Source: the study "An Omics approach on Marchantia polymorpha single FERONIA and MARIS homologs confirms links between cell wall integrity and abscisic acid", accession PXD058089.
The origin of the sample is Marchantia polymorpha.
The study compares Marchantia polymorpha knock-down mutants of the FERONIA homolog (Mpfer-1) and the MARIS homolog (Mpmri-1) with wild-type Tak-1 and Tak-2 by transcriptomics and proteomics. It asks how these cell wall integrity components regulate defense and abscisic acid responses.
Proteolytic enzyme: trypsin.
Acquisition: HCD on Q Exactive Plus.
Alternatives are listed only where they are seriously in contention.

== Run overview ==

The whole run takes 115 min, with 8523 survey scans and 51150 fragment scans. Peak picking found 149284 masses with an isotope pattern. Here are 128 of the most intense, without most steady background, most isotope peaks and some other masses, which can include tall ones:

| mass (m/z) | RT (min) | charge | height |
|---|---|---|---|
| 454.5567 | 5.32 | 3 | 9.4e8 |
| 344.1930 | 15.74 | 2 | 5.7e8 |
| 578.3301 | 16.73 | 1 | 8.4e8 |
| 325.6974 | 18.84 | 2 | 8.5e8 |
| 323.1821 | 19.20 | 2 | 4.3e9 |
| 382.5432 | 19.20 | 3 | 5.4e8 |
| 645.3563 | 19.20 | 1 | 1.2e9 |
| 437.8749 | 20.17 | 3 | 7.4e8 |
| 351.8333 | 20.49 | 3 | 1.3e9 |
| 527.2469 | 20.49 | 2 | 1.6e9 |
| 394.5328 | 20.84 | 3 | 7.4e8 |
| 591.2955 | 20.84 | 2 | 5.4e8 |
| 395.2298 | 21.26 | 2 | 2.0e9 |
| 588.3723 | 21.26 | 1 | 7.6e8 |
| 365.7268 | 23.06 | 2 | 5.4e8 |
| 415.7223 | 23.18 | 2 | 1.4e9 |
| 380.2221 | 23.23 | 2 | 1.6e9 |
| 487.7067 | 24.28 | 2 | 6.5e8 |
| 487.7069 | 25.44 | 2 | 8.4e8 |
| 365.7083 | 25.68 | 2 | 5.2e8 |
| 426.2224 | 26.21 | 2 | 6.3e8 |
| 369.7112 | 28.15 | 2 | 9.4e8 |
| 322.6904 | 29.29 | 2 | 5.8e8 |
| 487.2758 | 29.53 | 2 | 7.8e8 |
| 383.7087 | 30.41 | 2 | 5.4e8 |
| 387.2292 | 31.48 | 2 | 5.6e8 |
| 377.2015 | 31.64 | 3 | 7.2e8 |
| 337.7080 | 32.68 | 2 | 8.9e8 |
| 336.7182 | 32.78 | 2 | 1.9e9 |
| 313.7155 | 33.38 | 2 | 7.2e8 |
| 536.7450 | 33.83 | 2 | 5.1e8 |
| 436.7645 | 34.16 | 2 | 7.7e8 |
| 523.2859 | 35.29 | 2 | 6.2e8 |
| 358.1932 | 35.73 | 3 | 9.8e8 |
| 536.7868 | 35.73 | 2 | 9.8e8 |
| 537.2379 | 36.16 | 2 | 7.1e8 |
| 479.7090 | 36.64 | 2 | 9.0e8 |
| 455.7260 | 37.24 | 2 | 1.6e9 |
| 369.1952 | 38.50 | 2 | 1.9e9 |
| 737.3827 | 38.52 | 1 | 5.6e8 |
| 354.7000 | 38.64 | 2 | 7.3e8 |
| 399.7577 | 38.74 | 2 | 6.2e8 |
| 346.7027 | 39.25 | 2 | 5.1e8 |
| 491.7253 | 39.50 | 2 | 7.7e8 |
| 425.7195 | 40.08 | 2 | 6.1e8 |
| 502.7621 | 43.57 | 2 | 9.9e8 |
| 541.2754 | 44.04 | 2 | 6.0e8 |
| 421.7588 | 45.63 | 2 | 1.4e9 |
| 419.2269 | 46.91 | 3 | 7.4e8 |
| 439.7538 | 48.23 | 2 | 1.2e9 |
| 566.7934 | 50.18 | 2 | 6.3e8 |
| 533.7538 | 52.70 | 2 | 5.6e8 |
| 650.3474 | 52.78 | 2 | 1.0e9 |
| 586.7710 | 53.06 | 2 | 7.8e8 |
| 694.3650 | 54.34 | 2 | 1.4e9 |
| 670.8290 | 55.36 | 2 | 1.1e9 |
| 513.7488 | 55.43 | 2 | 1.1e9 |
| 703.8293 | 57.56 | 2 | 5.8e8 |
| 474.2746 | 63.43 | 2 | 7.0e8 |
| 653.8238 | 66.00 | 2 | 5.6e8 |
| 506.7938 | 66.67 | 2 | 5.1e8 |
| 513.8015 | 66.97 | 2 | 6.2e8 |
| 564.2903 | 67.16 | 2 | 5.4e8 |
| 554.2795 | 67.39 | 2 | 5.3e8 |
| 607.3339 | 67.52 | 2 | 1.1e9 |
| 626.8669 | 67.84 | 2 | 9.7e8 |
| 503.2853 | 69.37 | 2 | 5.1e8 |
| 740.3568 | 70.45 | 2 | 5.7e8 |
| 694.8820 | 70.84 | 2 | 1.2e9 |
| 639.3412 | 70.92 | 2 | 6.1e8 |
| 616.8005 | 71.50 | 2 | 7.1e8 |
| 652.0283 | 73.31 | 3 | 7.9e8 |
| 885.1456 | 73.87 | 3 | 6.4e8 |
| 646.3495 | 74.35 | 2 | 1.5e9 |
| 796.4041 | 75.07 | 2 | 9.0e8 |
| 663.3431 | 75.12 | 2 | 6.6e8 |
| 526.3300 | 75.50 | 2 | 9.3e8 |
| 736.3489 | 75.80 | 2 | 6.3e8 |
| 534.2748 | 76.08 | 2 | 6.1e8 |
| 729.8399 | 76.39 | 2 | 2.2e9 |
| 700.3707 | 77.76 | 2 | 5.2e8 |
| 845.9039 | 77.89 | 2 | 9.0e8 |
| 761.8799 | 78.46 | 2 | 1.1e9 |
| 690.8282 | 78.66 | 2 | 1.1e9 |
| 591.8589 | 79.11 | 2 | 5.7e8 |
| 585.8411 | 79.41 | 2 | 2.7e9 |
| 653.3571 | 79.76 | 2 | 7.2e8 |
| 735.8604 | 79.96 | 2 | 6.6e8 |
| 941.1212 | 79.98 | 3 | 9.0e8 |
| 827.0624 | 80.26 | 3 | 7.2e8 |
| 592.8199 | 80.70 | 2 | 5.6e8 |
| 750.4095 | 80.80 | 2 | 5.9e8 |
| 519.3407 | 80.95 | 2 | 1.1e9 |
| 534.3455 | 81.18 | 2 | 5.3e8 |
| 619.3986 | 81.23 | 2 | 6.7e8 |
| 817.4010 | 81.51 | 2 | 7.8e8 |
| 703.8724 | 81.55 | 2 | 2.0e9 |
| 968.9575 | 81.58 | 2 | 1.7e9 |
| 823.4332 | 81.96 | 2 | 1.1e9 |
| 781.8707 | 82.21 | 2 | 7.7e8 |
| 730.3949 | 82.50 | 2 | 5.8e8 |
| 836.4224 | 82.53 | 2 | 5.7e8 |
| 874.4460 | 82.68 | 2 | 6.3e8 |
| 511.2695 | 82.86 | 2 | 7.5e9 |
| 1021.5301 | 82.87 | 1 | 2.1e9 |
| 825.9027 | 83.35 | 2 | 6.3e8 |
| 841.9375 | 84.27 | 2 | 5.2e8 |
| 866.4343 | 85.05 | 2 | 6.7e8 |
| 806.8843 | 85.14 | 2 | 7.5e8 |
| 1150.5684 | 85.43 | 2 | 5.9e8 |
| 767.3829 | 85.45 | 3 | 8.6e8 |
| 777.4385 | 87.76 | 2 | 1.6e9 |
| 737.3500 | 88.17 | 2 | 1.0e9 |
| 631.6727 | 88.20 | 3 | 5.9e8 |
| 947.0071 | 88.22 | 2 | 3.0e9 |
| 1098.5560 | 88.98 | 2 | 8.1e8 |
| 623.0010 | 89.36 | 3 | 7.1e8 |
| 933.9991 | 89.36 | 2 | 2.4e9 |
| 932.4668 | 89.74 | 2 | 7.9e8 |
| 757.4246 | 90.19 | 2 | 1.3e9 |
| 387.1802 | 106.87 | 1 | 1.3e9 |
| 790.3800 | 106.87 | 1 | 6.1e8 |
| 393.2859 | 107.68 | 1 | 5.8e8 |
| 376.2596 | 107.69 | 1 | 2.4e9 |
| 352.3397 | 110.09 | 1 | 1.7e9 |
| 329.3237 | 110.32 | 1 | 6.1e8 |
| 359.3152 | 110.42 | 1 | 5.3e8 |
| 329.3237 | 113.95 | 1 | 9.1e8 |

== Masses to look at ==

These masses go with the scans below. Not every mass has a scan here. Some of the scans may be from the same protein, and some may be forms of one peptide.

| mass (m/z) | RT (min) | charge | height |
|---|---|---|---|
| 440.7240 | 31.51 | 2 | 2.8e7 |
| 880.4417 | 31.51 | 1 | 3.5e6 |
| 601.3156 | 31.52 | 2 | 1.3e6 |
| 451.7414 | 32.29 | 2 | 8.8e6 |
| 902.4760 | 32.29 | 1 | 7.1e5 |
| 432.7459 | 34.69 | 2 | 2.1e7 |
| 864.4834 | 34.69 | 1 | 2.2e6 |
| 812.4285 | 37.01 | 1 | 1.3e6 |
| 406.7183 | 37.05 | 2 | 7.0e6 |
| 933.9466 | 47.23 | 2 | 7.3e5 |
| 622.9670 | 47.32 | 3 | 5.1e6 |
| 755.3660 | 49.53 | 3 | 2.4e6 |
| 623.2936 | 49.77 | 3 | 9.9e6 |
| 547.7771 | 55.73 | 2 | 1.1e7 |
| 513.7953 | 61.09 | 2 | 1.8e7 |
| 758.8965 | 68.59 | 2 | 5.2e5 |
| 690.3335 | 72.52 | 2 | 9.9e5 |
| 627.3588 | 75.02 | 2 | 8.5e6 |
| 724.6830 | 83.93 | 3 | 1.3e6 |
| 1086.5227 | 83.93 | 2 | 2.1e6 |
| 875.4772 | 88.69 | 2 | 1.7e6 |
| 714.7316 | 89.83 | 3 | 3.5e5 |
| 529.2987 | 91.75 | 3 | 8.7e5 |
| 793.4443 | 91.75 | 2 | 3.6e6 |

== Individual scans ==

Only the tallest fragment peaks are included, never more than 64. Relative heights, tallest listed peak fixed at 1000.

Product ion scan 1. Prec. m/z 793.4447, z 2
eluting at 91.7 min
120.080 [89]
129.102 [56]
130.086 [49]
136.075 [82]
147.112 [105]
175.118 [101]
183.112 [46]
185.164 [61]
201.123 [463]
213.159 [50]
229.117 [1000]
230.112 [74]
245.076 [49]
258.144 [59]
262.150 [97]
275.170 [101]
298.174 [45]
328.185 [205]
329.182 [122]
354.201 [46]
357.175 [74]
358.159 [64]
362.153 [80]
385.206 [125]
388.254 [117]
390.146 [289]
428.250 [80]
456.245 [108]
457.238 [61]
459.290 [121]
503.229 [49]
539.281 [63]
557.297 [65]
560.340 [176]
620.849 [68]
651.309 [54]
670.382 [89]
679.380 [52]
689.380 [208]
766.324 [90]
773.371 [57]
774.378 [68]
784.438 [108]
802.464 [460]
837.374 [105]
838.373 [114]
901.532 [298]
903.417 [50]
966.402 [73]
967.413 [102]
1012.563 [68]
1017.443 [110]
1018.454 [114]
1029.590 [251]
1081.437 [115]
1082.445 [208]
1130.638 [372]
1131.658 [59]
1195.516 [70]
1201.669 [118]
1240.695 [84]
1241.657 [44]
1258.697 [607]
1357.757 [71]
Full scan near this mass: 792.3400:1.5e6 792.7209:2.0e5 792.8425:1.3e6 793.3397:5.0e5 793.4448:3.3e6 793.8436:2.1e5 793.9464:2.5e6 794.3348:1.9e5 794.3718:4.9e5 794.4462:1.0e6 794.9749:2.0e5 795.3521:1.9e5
Shortlist:
  DLVGATQVLETALQK, high, 99%
Protein: Trafficking protein particle complex subunit 12 (Mp_7g18580, A0AAF6C155)
Annotated peaks: y1 = 147.112, y2 = 275.170, y3 = 388.254, y4 = 459.290, y5 = 560.340, y6 = 689.380, y7 = 802.464, y8 = 901.532, y9 = 1029.590, y10 = 1130.638, y11 = 1201.669, y12 = 1258.697, y13 = 1357.757, y13(2+) = 679.380, b2 = 229.117, b3 = 328.185, b4 = 385.206, b5 = 456.245, b6 = 557.297, y1-H2O = 129.102, y1-NH3 = 130.086, y2-NH3 = 258.144, y9-NH3 = 1012.563, y12-H2O = 1240.695, y12-H2O(2+) = 620.849, y13-H2O(2+) = 670.382, b6-H2O = 539.281, a2 = 201.123, a5 = 428.250, prec-H2O(2+) = 784.438, int LV-CO = 185.164, int LV = 213.159, int TQ = 230.112, int TQV = 329.182

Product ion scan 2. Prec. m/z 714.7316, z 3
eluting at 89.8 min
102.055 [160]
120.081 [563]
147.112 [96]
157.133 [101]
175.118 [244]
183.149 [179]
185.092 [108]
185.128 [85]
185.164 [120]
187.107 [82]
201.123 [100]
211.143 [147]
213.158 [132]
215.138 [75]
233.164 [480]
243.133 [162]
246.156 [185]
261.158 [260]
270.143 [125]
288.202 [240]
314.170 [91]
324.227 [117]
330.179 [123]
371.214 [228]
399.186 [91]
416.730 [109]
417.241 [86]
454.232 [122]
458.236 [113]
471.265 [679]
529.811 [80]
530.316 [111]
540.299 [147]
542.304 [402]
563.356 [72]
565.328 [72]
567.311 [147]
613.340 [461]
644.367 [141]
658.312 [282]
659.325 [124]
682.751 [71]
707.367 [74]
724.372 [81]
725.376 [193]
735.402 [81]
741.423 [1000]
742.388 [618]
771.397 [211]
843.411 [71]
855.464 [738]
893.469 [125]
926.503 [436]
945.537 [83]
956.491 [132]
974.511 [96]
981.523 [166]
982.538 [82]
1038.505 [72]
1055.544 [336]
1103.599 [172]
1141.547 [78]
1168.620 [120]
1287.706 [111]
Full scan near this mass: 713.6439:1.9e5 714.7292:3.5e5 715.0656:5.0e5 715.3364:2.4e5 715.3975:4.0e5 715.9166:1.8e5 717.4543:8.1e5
Shortlist:
  SAPSPTALPAPLLAIEAAPAQR, fairly high, 90%
Protein: DUF7963 domain-containing protein (Mp_1g11890, A0AAF6AP62)
Annotated peaks: y1 = 175.118, y4 = 471.265, y5 = 542.304, y6 = 613.340, y7 = 742.388, y8 = 855.464, y9 = 926.503, b8 = 725.376, b10 = 893.469, b12 = 1103.599, y7-H2O = 724.372, b8-H2O = 707.367, int PTA = 270.143, int AIE = 314.170, int PLL = 324.227, int PAPLLA = 563.356, int PSPTAL = 567.311, immonium E = 102.055

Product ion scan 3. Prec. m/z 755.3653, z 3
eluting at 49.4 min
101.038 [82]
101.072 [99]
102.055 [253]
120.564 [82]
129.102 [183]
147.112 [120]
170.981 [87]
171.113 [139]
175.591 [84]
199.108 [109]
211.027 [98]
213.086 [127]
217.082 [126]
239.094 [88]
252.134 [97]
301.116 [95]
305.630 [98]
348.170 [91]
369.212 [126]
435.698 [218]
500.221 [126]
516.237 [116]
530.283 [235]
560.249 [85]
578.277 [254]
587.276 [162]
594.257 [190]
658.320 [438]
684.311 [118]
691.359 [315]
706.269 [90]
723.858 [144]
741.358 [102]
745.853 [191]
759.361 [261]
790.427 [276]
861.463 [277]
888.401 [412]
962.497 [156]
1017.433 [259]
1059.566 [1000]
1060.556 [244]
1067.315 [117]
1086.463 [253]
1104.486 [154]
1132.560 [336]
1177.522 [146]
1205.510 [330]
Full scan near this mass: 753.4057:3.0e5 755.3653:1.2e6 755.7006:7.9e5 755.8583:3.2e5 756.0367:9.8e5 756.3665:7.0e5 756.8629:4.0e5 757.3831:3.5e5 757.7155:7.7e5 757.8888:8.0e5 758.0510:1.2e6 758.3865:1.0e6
Shortlist:
  RETEAATEESTPTAVLSTDQK, high, 99%
Protein: Trafficking protein particle complex subunit 12 (Mp_7g18580, A0AAF6C155)
Annotated peaks: y1 = 147.112, y5 = 578.277, y6 = 691.359, y7 = 790.427, y8 = 861.463, y9 = 962.497, y10 = 1059.566, y10(2+) = 530.283, b4 = 516.237, b5 = 587.276, b6 = 658.320, b7 = 759.361, b8 = 888.401, b9 = 1017.433, b10 = 1104.486, b11 = 1205.510, y1-H2O = 129.102, b7-H2O = 741.358, b8-H2O(2+) = 435.698, b9-H2O(2+) = 500.221, b10-H2O = 1086.463, b11-H2O(2+) = 594.257, a11 = 1177.522, int AV = 171.113, int TP = 199.108, int ES = 217.082, int PTAV = 369.212, immonium Q = 101.072, immonium E = 102.055

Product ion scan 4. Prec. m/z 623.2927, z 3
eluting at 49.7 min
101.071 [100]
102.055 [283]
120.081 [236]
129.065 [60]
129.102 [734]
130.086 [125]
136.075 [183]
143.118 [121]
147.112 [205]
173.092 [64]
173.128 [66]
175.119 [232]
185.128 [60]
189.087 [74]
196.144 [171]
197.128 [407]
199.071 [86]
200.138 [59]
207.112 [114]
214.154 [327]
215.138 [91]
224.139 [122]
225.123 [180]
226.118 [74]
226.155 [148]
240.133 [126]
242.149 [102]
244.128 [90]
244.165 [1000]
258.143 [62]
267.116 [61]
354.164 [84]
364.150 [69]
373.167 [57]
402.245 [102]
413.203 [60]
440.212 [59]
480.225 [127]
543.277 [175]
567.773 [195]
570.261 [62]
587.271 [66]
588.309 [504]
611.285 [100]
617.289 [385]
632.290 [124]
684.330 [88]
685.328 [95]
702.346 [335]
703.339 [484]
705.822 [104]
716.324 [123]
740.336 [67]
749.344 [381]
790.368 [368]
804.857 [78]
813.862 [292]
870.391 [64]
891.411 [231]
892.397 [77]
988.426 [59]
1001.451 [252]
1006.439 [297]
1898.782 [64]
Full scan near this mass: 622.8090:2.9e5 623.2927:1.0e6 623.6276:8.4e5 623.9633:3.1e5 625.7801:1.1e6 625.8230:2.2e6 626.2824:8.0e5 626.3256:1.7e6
Shortlist:
  QLESFEKDTSN(+0.98)GENIR, high, 98%
Protein: Uncharacterized protein (AXG93_2139s1310, A0A176WK98)
Annotated peaks: y1 = 175.119, y3 = 402.245, y5 = 588.309, y6 = 703.339, y7 = 790.368, y8 = 891.411, y9 = 1006.439, y10(2+) = 567.773, y11(2+) = 632.290, y12(2+) = 705.822, y13(2+) = 749.344, y14(2+) = 813.862, b2 = 242.149, y6-H2O = 685.328, y9-H2O = 988.426, y13-H2O(2+) = 740.336, y14-H2O(2+) = 804.857, b2-H2O = 224.139, b2-NH3 = 225.123, b3-NH3 = 354.164, b4-H2O = 440.212, b6-H2O = 716.324, b8-H2O(2+) = 480.225, a1 = 101.071, a2 = 214.154, prec-H2O(3+) = 617.289, int TS = 189.087, int EK-H2O = 240.133, int KD = 244.128, int EK = 258.143, int ESF = 364.150, immonium E = 102.055, immonium F = 120.081

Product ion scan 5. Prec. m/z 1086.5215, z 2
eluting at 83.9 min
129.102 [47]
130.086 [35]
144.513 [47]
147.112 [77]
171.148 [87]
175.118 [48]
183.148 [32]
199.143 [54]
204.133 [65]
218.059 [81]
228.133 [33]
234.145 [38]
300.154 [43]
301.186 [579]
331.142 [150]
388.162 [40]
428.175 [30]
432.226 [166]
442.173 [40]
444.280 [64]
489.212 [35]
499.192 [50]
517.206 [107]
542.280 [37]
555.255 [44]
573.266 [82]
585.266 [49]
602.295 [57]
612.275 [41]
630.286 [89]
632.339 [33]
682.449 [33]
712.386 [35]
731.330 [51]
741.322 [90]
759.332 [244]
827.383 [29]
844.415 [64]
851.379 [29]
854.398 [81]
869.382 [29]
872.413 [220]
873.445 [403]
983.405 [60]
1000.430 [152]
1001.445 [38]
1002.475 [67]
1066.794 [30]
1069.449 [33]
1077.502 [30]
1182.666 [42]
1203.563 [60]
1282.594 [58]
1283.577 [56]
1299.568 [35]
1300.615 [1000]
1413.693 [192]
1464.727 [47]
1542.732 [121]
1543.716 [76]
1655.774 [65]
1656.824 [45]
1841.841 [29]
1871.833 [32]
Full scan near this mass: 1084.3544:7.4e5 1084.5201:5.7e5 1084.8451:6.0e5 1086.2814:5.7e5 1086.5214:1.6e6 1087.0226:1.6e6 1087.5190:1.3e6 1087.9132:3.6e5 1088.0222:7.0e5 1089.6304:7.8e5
Shortlist:
  C(+57.02)GLGELELPSNEPGSSIMPGK, high, 99%
Protein: fumarate hydratase (AXG93_1660s1030, A0A176VTA3)
Annotated peaks: y1 = 147.112, y2 = 204.133, y3 = 301.186, y4 = 432.226, y6 = 632.339, y9 = 873.445, y10 = 1002.475, y12 = 1203.563, y13 = 1300.615, y14 = 1413.693, y15 = 1542.732, b2 = 218.059, b3 = 331.142, b4 = 388.162, b5 = 517.206, b6 = 630.286, b7 = 759.332, b8 = 872.413, b12 = 1299.568, b18 = 1871.833, y1-H2O = 129.102, y1-NH3 = 130.086, y13-H2O = 1282.594, y13-NH3 = 1283.577, b5-H2O = 499.192, b6-H2O = 612.275, b7-H2O = 741.322, b8-H2O = 854.398, a5 = 489.212, a6 = 602.295, a8 = 844.415, prec-H2O(2+) = 1077.502, int GLG = 228.133, int LGE = 300.154, int PSNE = 428.175, int PGSSIM = 573.266

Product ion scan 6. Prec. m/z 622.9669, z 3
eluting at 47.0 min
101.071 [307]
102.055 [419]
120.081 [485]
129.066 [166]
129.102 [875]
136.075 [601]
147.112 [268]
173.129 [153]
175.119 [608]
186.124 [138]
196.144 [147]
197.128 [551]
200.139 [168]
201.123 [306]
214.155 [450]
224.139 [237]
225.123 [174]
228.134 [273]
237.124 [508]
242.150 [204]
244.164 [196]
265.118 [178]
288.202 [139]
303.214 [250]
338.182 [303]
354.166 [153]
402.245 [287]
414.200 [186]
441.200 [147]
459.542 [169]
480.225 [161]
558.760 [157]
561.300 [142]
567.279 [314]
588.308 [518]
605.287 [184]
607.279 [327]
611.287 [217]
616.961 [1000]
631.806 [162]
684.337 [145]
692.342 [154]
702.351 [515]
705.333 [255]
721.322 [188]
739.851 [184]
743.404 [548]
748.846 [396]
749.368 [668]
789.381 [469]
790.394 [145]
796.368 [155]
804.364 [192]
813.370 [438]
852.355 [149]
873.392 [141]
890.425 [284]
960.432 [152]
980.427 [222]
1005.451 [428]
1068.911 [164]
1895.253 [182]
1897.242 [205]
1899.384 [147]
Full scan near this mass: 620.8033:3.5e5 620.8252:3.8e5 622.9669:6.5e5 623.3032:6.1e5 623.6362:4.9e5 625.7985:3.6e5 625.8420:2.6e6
Against scan 4, the neutral mass is about 0.98 Da lighter. Recurring here: that scan's b2, y1, y3 and y5. Shifted by that mass, divided by the ion's charge: that scan's y6 to 702.351, y7 to 789.381, y8 to 890.425, y9 to 1005.451, y10(2+) to 567.279.
Shortlist:
  QLESFEKDTSNGENIR, high, 99%
Protein: Uncharacterized protein (AXG93_2139s1310, A0A176WK98)
Annotated peaks: y1 = 175.119, y2 = 288.202, y3 = 402.245, y5 = 588.308, y6 = 702.351, y7 = 789.381, y8 = 890.425, y9 = 1005.451, y10(2+) = 567.279, y11(2+) = 631.806, y12(2+) = 705.333, y13(2+) = 748.846, y14(2+) = 813.370, b2 = 242.150, b5 = 605.287, y6-H2O = 684.337, y8-NH3 = 873.392, y10-NH3(2+) = 558.760, y13-H2O(2+) = 739.851, y14-H2O(2+) = 804.364, b2-H2O = 224.139, b2-NH3 = 225.123, b3-NH3 = 354.166, b4-NH3 = 441.200, b8-NH3 = 960.432, b8-H2O(2+) = 480.225, a1 = 101.071, a2 = 214.155, prec-H2O(3+) = 616.961, int NI-CO = 200.139, int NI = 228.134, immonium E = 102.055, immonium F = 120.081

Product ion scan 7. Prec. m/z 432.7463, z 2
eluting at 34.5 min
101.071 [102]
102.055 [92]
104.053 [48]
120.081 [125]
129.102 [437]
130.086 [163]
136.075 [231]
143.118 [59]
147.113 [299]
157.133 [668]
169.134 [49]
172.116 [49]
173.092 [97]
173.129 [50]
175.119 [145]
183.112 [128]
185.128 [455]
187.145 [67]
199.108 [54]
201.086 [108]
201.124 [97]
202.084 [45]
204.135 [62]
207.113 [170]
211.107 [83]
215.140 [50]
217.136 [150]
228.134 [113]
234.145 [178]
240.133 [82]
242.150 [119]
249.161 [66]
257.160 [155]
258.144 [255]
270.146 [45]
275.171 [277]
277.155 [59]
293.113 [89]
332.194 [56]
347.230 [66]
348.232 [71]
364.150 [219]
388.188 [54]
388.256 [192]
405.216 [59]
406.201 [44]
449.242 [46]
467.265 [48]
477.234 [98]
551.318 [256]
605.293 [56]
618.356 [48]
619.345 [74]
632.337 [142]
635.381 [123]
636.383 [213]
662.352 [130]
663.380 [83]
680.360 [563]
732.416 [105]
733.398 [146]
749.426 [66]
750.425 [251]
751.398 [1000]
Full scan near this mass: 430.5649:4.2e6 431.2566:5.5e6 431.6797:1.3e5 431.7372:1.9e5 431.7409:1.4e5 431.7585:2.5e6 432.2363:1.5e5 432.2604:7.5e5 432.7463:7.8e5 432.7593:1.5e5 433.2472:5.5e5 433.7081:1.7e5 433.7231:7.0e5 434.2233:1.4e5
Shortlist:
  IAEYLQK, high, 99%
Protein: fumarate hydratase (AXG93_1660s1030, A0A176VTA3)
Annotated peaks: y1 = 147.113, y2 = 275.171, y3 = 388.256, y4 = 551.318, y5 = 680.360, y6 = 751.398, b2 = 185.128, b4 = 477.234, y1-H2O = 129.102, y1-NH3 = 130.086, y2-H2O = 257.160, y2-NH3 = 258.144, y5-H2O = 662.352, a2 = 157.133, a4 = 449.242, int AE-CO = 173.092, int AE = 201.086, int LQ = 242.150, int YL-CO = 249.161, int YL = 277.155, int EY = 293.113, int AEY = 364.150, int YLQ = 405.216, immonium Q = 101.071, immonium E = 102.055, immonium Y = 136.075

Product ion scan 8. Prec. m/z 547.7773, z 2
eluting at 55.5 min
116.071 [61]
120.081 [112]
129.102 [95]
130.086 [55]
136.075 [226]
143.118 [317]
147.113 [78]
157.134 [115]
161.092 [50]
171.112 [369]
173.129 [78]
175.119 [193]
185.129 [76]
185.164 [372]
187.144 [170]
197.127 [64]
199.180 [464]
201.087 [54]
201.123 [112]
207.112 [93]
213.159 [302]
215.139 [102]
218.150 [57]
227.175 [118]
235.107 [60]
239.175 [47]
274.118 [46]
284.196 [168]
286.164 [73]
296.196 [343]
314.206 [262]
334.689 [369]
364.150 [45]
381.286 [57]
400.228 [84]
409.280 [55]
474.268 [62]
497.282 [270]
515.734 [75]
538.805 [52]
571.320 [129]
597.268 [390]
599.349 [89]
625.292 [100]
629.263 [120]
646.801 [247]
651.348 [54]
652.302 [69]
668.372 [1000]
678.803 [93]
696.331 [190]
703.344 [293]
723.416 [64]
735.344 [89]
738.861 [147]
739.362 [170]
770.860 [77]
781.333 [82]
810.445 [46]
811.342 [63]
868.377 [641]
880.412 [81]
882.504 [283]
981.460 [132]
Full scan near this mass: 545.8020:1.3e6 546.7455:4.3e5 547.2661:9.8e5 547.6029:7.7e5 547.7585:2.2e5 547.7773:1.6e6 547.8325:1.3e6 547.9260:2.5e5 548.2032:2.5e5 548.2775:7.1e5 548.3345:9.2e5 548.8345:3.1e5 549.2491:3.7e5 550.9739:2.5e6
Shortlist:
  LLGDASESFR, high, 99%
Protein: fumarate hydratase (AXG93_1660s1030, A0A176VTA3)
Annotated peaks: y1 = 175.119, y5 = 625.292, y6 = 696.331, y8 = 868.377, y9 = 981.460, b2 = 227.175, b3 = 284.196, a2 = 199.180, int ESF = 364.150, immonium F = 120.081

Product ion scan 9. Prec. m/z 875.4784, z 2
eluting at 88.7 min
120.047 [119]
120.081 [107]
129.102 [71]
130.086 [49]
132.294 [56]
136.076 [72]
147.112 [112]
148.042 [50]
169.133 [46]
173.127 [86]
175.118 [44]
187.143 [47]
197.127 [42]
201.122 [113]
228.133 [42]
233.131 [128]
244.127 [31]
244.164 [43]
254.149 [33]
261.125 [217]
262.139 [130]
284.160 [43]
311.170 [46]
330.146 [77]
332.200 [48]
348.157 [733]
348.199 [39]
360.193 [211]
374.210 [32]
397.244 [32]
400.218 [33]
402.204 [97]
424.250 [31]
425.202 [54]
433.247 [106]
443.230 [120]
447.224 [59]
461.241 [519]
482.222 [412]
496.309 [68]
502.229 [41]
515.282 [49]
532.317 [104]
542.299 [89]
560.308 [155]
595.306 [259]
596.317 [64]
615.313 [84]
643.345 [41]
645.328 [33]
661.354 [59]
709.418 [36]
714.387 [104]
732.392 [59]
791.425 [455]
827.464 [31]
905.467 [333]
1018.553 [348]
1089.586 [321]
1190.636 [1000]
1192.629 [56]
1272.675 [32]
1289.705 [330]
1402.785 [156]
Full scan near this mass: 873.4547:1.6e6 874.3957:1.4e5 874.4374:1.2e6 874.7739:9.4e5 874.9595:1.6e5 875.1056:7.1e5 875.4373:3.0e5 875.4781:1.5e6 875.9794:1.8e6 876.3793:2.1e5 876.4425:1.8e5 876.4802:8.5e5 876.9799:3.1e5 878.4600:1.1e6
Shortlist:
  SLM(+15.99)LVTALNPVIGYDK, high, 99%
Protein: fumarate hydratase (AXG93_1660s1030, A0A176VTA3)
Annotated peaks: y1 = 147.112, y2 = 262.139, y3 = 425.202, y4 = 482.222, y5 = 595.306, y7 = 791.425, y8 = 905.467, y9 = 1018.553, y10 = 1089.586, y11 = 1190.636, y12 = 1289.705, y13 = 1402.785, b2 = 201.122, b3 = 348.157, b4 = 461.241, b5 = 560.308, b6 = 661.354, b7 = 732.392, y1-H2O = 129.102, y1-NH3 = 130.086, y2-H2O = 244.127, y12-NH3 = 1272.675, b3-CH4SO = 284.160, b3-H2O = 330.146, b4-CH4SO = 397.244, b4-H2O = 443.230, b5-CH4SO = 496.309, b5-H2O = 542.299, b6-H2O = 643.345, b7-H2O = 714.387, b8-H2O = 827.464, a2 = 173.127, a4 = 433.247, a5 = 532.317, int PV-CO = 169.133, int PV = 197.127, int LN = 228.133, int LM(+15.99)-CO = 233.131, int LM(+15.99) = 261.125, int NPV = 311.170, int M(+15.99)LV = 360.193, int LM(+15.99)L = 374.210, int TALN = 400.218, int LNPV = 424.250, immonium Y = 136.076

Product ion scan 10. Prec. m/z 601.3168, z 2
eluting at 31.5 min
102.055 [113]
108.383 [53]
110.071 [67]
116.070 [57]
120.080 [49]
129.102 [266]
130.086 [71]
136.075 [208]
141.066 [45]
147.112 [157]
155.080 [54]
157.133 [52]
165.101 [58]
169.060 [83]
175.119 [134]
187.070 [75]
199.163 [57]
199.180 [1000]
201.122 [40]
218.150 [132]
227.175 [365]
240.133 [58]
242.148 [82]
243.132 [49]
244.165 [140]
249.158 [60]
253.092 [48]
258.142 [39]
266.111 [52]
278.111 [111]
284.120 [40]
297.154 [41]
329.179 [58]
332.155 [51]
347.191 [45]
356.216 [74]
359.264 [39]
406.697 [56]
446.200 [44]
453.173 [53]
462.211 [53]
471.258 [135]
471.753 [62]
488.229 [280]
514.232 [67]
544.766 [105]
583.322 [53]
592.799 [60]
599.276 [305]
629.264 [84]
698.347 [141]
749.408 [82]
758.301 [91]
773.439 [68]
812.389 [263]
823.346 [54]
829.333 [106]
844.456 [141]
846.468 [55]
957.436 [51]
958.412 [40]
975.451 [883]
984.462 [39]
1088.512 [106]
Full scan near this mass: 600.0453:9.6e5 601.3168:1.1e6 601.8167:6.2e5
Shortlist:
  IIYNVHDEAK, high, 99%
Protein: U-box domain-containing protein (Mp_zg00480, A0A679E5V7)
Annotated peaks: y1 = 147.112, y2 = 218.150, y3 = 347.191, y5 = 599.276, y6 = 698.347, y7 = 812.389, y7(2+) = 406.697, y8 = 975.451, y8(2+) = 488.229, y9(2+) = 544.766, b2 = 227.175, y1-H2O = 129.102, y1-NH3 = 130.086, y2-NH3 = 201.122, y3-H2O = 329.179, y8-H2O = 957.436, a2 = 199.180, prec-NH3(2+) = 592.799, int HD = 253.092, int YN = 278.111, int HDEA = 453.173, immonium E = 102.055, immonium H = 110.071, immonium Y = 136.075

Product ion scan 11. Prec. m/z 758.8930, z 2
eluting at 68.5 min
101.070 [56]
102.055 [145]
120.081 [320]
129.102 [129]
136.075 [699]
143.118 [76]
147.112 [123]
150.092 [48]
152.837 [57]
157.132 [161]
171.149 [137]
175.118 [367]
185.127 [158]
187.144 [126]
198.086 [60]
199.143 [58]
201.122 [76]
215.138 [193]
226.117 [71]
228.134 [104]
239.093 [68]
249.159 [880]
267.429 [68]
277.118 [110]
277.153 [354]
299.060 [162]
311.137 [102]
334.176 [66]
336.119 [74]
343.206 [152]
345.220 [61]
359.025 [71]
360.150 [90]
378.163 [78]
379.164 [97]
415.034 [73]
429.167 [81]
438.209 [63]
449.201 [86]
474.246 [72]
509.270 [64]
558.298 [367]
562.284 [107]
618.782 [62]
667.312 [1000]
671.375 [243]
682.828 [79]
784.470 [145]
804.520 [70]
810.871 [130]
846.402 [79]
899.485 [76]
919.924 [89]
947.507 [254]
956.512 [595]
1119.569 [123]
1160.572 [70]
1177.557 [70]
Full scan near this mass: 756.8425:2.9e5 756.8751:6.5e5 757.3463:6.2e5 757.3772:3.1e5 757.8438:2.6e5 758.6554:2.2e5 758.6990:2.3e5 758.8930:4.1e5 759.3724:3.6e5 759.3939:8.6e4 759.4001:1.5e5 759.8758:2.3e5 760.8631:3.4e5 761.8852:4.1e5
Shortlist: unassigned

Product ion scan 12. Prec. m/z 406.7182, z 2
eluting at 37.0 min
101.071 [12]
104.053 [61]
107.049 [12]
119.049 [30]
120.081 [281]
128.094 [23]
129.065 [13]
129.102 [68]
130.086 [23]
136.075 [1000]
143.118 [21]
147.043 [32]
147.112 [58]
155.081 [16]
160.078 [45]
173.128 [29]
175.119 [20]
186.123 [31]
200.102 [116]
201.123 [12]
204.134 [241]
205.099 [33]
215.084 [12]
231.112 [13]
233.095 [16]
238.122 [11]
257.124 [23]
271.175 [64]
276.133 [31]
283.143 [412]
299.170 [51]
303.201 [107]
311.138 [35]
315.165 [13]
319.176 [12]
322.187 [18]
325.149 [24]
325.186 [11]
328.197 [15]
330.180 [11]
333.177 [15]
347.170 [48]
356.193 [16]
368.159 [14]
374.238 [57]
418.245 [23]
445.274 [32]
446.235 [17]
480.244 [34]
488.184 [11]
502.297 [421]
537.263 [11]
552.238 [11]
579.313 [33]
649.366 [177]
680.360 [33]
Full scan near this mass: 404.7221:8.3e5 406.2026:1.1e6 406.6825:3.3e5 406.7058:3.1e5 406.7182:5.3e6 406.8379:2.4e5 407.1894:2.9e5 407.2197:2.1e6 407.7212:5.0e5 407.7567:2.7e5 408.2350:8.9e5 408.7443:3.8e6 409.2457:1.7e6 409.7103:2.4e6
Shortlist:
  YFGAAVGK, high, 99%
Protein: U-box domain-containing protein (Mp_zg00480, A0A679E5V7)
Annotated peaks: y1 = 147.112, y2 = 204.134, y3 = 303.201, y4 = 374.238, y5 = 445.274, y6 = 502.297, y7 = 649.366, y7(2+) = 325.186, b2 = 311.138, b3 = 368.159, y1-H2O = 129.102, y1-NH3 = 130.086, y2-H2O = 186.123, a2 = 283.143, int GA-CO = 101.071, int GA = 129.065, int GAA = 200.102, int FGA = 276.133, int GAAV = 299.170, int FGAA = 347.170, immonium F = 120.081, immonium Y = 136.075

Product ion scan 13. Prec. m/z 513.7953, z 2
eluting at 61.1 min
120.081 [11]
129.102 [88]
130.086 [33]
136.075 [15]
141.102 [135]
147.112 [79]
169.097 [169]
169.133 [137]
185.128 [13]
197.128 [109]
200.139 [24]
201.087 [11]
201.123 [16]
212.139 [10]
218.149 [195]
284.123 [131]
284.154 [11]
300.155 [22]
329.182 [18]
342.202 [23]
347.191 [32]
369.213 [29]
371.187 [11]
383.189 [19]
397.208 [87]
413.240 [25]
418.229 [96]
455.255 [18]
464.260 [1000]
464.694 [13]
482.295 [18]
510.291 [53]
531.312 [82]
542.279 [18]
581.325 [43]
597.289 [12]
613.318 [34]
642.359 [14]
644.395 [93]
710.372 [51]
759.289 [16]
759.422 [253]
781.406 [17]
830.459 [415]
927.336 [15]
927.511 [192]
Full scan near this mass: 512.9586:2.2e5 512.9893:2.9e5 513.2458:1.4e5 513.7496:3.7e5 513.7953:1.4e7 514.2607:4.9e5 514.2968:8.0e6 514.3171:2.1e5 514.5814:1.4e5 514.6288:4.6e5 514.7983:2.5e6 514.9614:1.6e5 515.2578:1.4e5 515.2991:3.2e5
Shortlist:
  VPADLLAEAK, high, 99%
Protein: U-box domain-containing protein (Mp_zg00480, A0A679E5V7)
Annotated peaks: y1 = 147.112, y2 = 218.149, y3 = 347.191, y4 = 418.229, y5 = 531.312, y6 = 644.395, y7 = 759.422, y8 = 830.459, y9 = 927.511, y9(2+) = 464.260, b2 = 197.128, b4 = 383.189, y1-H2O = 129.102, y1-NH3 = 130.086, y2-H2O = 200.139, y2-NH3 = 201.123, y3-H2O = 329.182, y9-H2O(2+) = 455.255, a2 = 169.133, int PA-CO = 141.102, int PA = 169.097, int LA = 185.128, int AE = 201.087, int PAD = 284.123, int ADL = 300.155, int DLL = 342.202, int PADL = 397.208, int ADLL = 413.240, int PADLL = 510.291, int PADLLA = 581.325

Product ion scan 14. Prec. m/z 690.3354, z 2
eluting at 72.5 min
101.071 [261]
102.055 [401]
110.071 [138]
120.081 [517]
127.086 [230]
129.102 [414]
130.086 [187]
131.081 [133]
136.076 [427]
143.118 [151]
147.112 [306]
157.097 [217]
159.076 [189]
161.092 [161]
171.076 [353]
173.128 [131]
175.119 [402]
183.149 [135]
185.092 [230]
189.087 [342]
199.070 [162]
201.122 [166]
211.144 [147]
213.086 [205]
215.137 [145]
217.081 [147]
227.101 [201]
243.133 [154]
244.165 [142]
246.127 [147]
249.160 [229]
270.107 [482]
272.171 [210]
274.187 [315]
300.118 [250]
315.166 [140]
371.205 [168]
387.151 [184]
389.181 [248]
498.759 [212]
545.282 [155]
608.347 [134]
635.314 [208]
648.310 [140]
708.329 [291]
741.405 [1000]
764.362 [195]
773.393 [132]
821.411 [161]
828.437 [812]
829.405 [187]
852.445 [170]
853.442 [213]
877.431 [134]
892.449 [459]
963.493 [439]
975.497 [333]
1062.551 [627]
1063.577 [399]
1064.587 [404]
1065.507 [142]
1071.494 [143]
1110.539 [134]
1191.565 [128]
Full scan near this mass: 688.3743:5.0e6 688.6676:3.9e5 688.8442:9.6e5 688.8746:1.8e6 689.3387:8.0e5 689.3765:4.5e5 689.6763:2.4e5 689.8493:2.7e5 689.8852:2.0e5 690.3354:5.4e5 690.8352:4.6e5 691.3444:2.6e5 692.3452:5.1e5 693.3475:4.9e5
Shortlist:
  TSESFSPVC(+57.02)LPR, high, 99%
Protein: Vacuolar fusion protein MON1 homolog (Mp_4g07110, A0AAF6B7B0)
Annotated peaks: y1 = 175.119, y2 = 272.171, y4 = 545.282, y6 = 741.405, y6(2+) = 371.205, y7 = 828.437, y8 = 975.497, y9 = 1062.551, y10 = 1191.565, b2 = 189.087, b2-H2O = 171.076, b3-H2O = 300.118, b4-H2O = 387.151, a2 = 161.092, immonium E = 102.055, immonium F = 120.081

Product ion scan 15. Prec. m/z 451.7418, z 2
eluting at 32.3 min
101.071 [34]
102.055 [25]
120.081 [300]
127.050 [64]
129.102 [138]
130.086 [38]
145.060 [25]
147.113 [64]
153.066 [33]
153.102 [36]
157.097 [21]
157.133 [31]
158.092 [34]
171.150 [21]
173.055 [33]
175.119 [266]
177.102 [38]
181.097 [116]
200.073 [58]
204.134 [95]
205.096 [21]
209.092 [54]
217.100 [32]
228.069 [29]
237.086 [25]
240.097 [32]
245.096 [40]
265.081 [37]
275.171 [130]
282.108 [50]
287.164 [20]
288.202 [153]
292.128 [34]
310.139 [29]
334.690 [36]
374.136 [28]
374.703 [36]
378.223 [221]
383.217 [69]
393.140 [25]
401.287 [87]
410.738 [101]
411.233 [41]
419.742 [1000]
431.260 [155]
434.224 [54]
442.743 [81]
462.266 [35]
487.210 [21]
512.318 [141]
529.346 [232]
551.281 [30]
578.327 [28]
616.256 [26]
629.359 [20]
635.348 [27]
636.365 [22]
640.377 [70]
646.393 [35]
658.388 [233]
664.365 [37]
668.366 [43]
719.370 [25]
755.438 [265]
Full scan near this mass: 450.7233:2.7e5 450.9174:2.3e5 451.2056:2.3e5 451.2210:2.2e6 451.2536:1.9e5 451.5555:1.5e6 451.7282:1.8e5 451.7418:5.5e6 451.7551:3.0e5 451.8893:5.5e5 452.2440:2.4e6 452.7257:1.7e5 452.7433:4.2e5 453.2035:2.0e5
Shortlist:
  M(+15.99)PEQLIR, high, 98%
Protein: fumarate hydratase (AXG93_1660s1030, A0A176VTA3)
Annotated peaks: y1 = 175.119, y2 = 288.202, y3 = 401.287, y4 = 529.346, y5 = 658.388, y6 = 755.438, y6(2+) = 378.223, b2 = 245.096, b3 = 374.136, y1-NH3 = 158.092, y4-NH3 = 512.318, y5-H2O = 640.377, b2-CH4SO = 181.097, b3-CH4SO = 310.139, b5-CH4SO = 551.281, b6-CH4SO = 664.365, a2 = 217.100, prec-CH4SO(2+) = 419.742, immonium Q = 101.071, immonium E = 102.055
Probable co-eluting peptide: GDDKAETGFGVAGK (3+, m/z 451.22): y1 = 147.113, b2 = 173.055, y2 = 204.134, y3 = 275.171, y5 = 431.260, y6 = 578.327, b6 = 616.256, y7 = 635.348

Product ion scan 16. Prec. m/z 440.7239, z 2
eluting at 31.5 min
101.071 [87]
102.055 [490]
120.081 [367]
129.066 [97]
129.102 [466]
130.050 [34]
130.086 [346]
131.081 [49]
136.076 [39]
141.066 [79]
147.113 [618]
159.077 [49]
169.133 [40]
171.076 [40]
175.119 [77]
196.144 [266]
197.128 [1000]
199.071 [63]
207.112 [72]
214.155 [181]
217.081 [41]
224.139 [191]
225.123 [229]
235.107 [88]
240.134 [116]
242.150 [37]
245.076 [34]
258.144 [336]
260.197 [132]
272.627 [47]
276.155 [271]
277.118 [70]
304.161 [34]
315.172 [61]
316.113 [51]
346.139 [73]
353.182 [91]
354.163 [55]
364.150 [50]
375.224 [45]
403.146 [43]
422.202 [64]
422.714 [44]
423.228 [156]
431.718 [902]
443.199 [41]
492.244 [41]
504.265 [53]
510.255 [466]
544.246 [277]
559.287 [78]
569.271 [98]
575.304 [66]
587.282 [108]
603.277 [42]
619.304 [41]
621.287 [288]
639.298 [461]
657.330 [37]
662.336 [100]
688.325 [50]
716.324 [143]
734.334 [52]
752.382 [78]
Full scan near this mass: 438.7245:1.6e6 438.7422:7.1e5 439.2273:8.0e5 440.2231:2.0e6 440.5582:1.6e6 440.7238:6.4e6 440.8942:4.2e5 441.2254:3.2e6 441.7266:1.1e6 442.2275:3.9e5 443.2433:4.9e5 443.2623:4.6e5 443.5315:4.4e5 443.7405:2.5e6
Shortlist:
  QLESFEK, high, 99%
Protein: Uncharacterized protein (AXG93_2139s1310, A0A176WK98)
Annotated peaks: y1 = 147.113, y2 = 276.155, y3 = 423.228, y4 = 510.255, y5 = 639.298, y6 = 752.382, b2 = 242.150, b6 = 734.334, y1-H2O = 129.102, y1-NH3 = 130.086, y2-H2O = 258.144, y4-H2O = 492.244, y5-H2O = 621.287, b2-H2O = 224.139, b2-NH3 = 225.123, b3-H2O = 353.182, b3-NH3 = 354.163, b5-H2O = 587.282, b6-H2O = 716.324, a1 = 101.071, a2 = 214.155, prec-H2O(2+) = 431.718, int ES-H2O = 199.071, int SF-CO = 207.112, int ES = 217.081, int SF = 235.107, int FE = 277.118, int ESF-H2O = 346.139, int ESF = 364.150, immonium E = 102.055, immonium F = 120.081

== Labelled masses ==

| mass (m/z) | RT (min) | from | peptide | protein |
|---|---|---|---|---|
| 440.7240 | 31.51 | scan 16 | QLESFEK | Uncharacterized protein (A0A176WK98) |
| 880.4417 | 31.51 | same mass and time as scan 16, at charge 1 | QLESFEK | Uncharacterized protein (A0A176WK98) |
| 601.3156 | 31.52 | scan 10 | IIYNVHDEAK | U-box domain-containing protein (A0A679E5V7) |
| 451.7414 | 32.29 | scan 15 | M(+15.99)PEQLIR | fumarate hydratase (A0A176VTA3) |
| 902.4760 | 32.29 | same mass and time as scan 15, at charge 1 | M(+15.99)PEQLIR | fumarate hydratase (A0A176VTA3) |
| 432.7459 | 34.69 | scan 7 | IAEYLQK | fumarate hydratase (A0A176VTA3) |
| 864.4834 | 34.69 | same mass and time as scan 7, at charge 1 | IAEYLQK | fumarate hydratase (A0A176VTA3) |
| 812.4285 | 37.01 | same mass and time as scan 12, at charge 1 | YFGAAVGK | U-box domain-containing protein (A0A679E5V7) |
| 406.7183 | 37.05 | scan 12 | YFGAAVGK | U-box domain-containing protein (A0A679E5V7) |
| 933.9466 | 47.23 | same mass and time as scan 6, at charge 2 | QLESFEKDTSNGENIR | Uncharacterized protein (A0A176WK98) |
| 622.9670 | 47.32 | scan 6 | QLESFEKDTSNGENIR | Uncharacterized protein (A0A176WK98) |
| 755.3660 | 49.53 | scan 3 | RETEAATEESTPTAVLSTDQK | Trafficking protein particle complex subunit 12 (A0AAF6C155) |
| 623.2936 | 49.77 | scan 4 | QLESFEKDTSN(+0.98)GENIR | Uncharacterized protein (A0A176WK98) |
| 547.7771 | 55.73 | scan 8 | LLGDASESFR | fumarate hydratase (A0A176VTA3) |
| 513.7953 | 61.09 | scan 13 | VPADLLAEAK | U-box domain-containing protein (A0A679E5V7) |
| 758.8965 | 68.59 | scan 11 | not assigned | - |
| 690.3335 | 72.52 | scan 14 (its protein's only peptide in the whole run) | TSESFSPVC(+57.02)LPR | Vacuolar fusion protein MON1 homolog (A0AAF6B7B0) (rests on one peptide) |
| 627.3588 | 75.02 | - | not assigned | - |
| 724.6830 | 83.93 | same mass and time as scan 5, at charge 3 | C(+57.02)GLGELELPSNEPGSSIMPGK | fumarate hydratase (A0A176VTA3) |
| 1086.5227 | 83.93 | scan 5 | C(+57.02)GLGELELPSNEPGSSIMPGK | fumarate hydratase (A0A176VTA3) |
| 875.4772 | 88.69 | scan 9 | SLM(+15.99)LVTALNPVIGYDK | fumarate hydratase (A0A176VTA3) |
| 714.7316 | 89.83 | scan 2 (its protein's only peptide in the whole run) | SAPSPTALPAPLLAIEAAPAQR | DUF7963 domain-containing protein (A0AAF6AP62) (rests on one peptide) |
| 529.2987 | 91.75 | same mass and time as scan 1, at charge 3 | DLVGATQVLETALQK | Trafficking protein particle complex subunit 12 (A0AAF6C155) |
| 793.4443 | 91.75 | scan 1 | DLVGATQVLETALQK | Trafficking protein particle complex subunit 12 (A0AAF6C155) |

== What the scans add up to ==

- Scans 1 and 3: 2 peptides of Trafficking protein particle complex subunit 12 (Mp_7g18580, A0AAF6C155). These scans cover residues 321-341 and 541-555 of its 606 residues.
- Scans 4, 6 and 16: 2 peptides of Uncharacterized protein (AXG93_2139s1310, A0A176WK98). These scans cover residues 110-125 of its 159 residues.
- Scans 5, 7, 8, 9 and 15: 5 peptides of fumarate hydratase (AXG93_1660s1030, A0A176VTA3). These scans cover residues 80-86, 342-362, 413-422 and 436-458 of its 501 residues.
- Scans 10, 12 and 13: 3 peptides of U-box domain-containing protein (Mp_zg00480, A0A679E5V7). These scans cover residues 138-145, 172-181 and 203-212 of its 227 residues.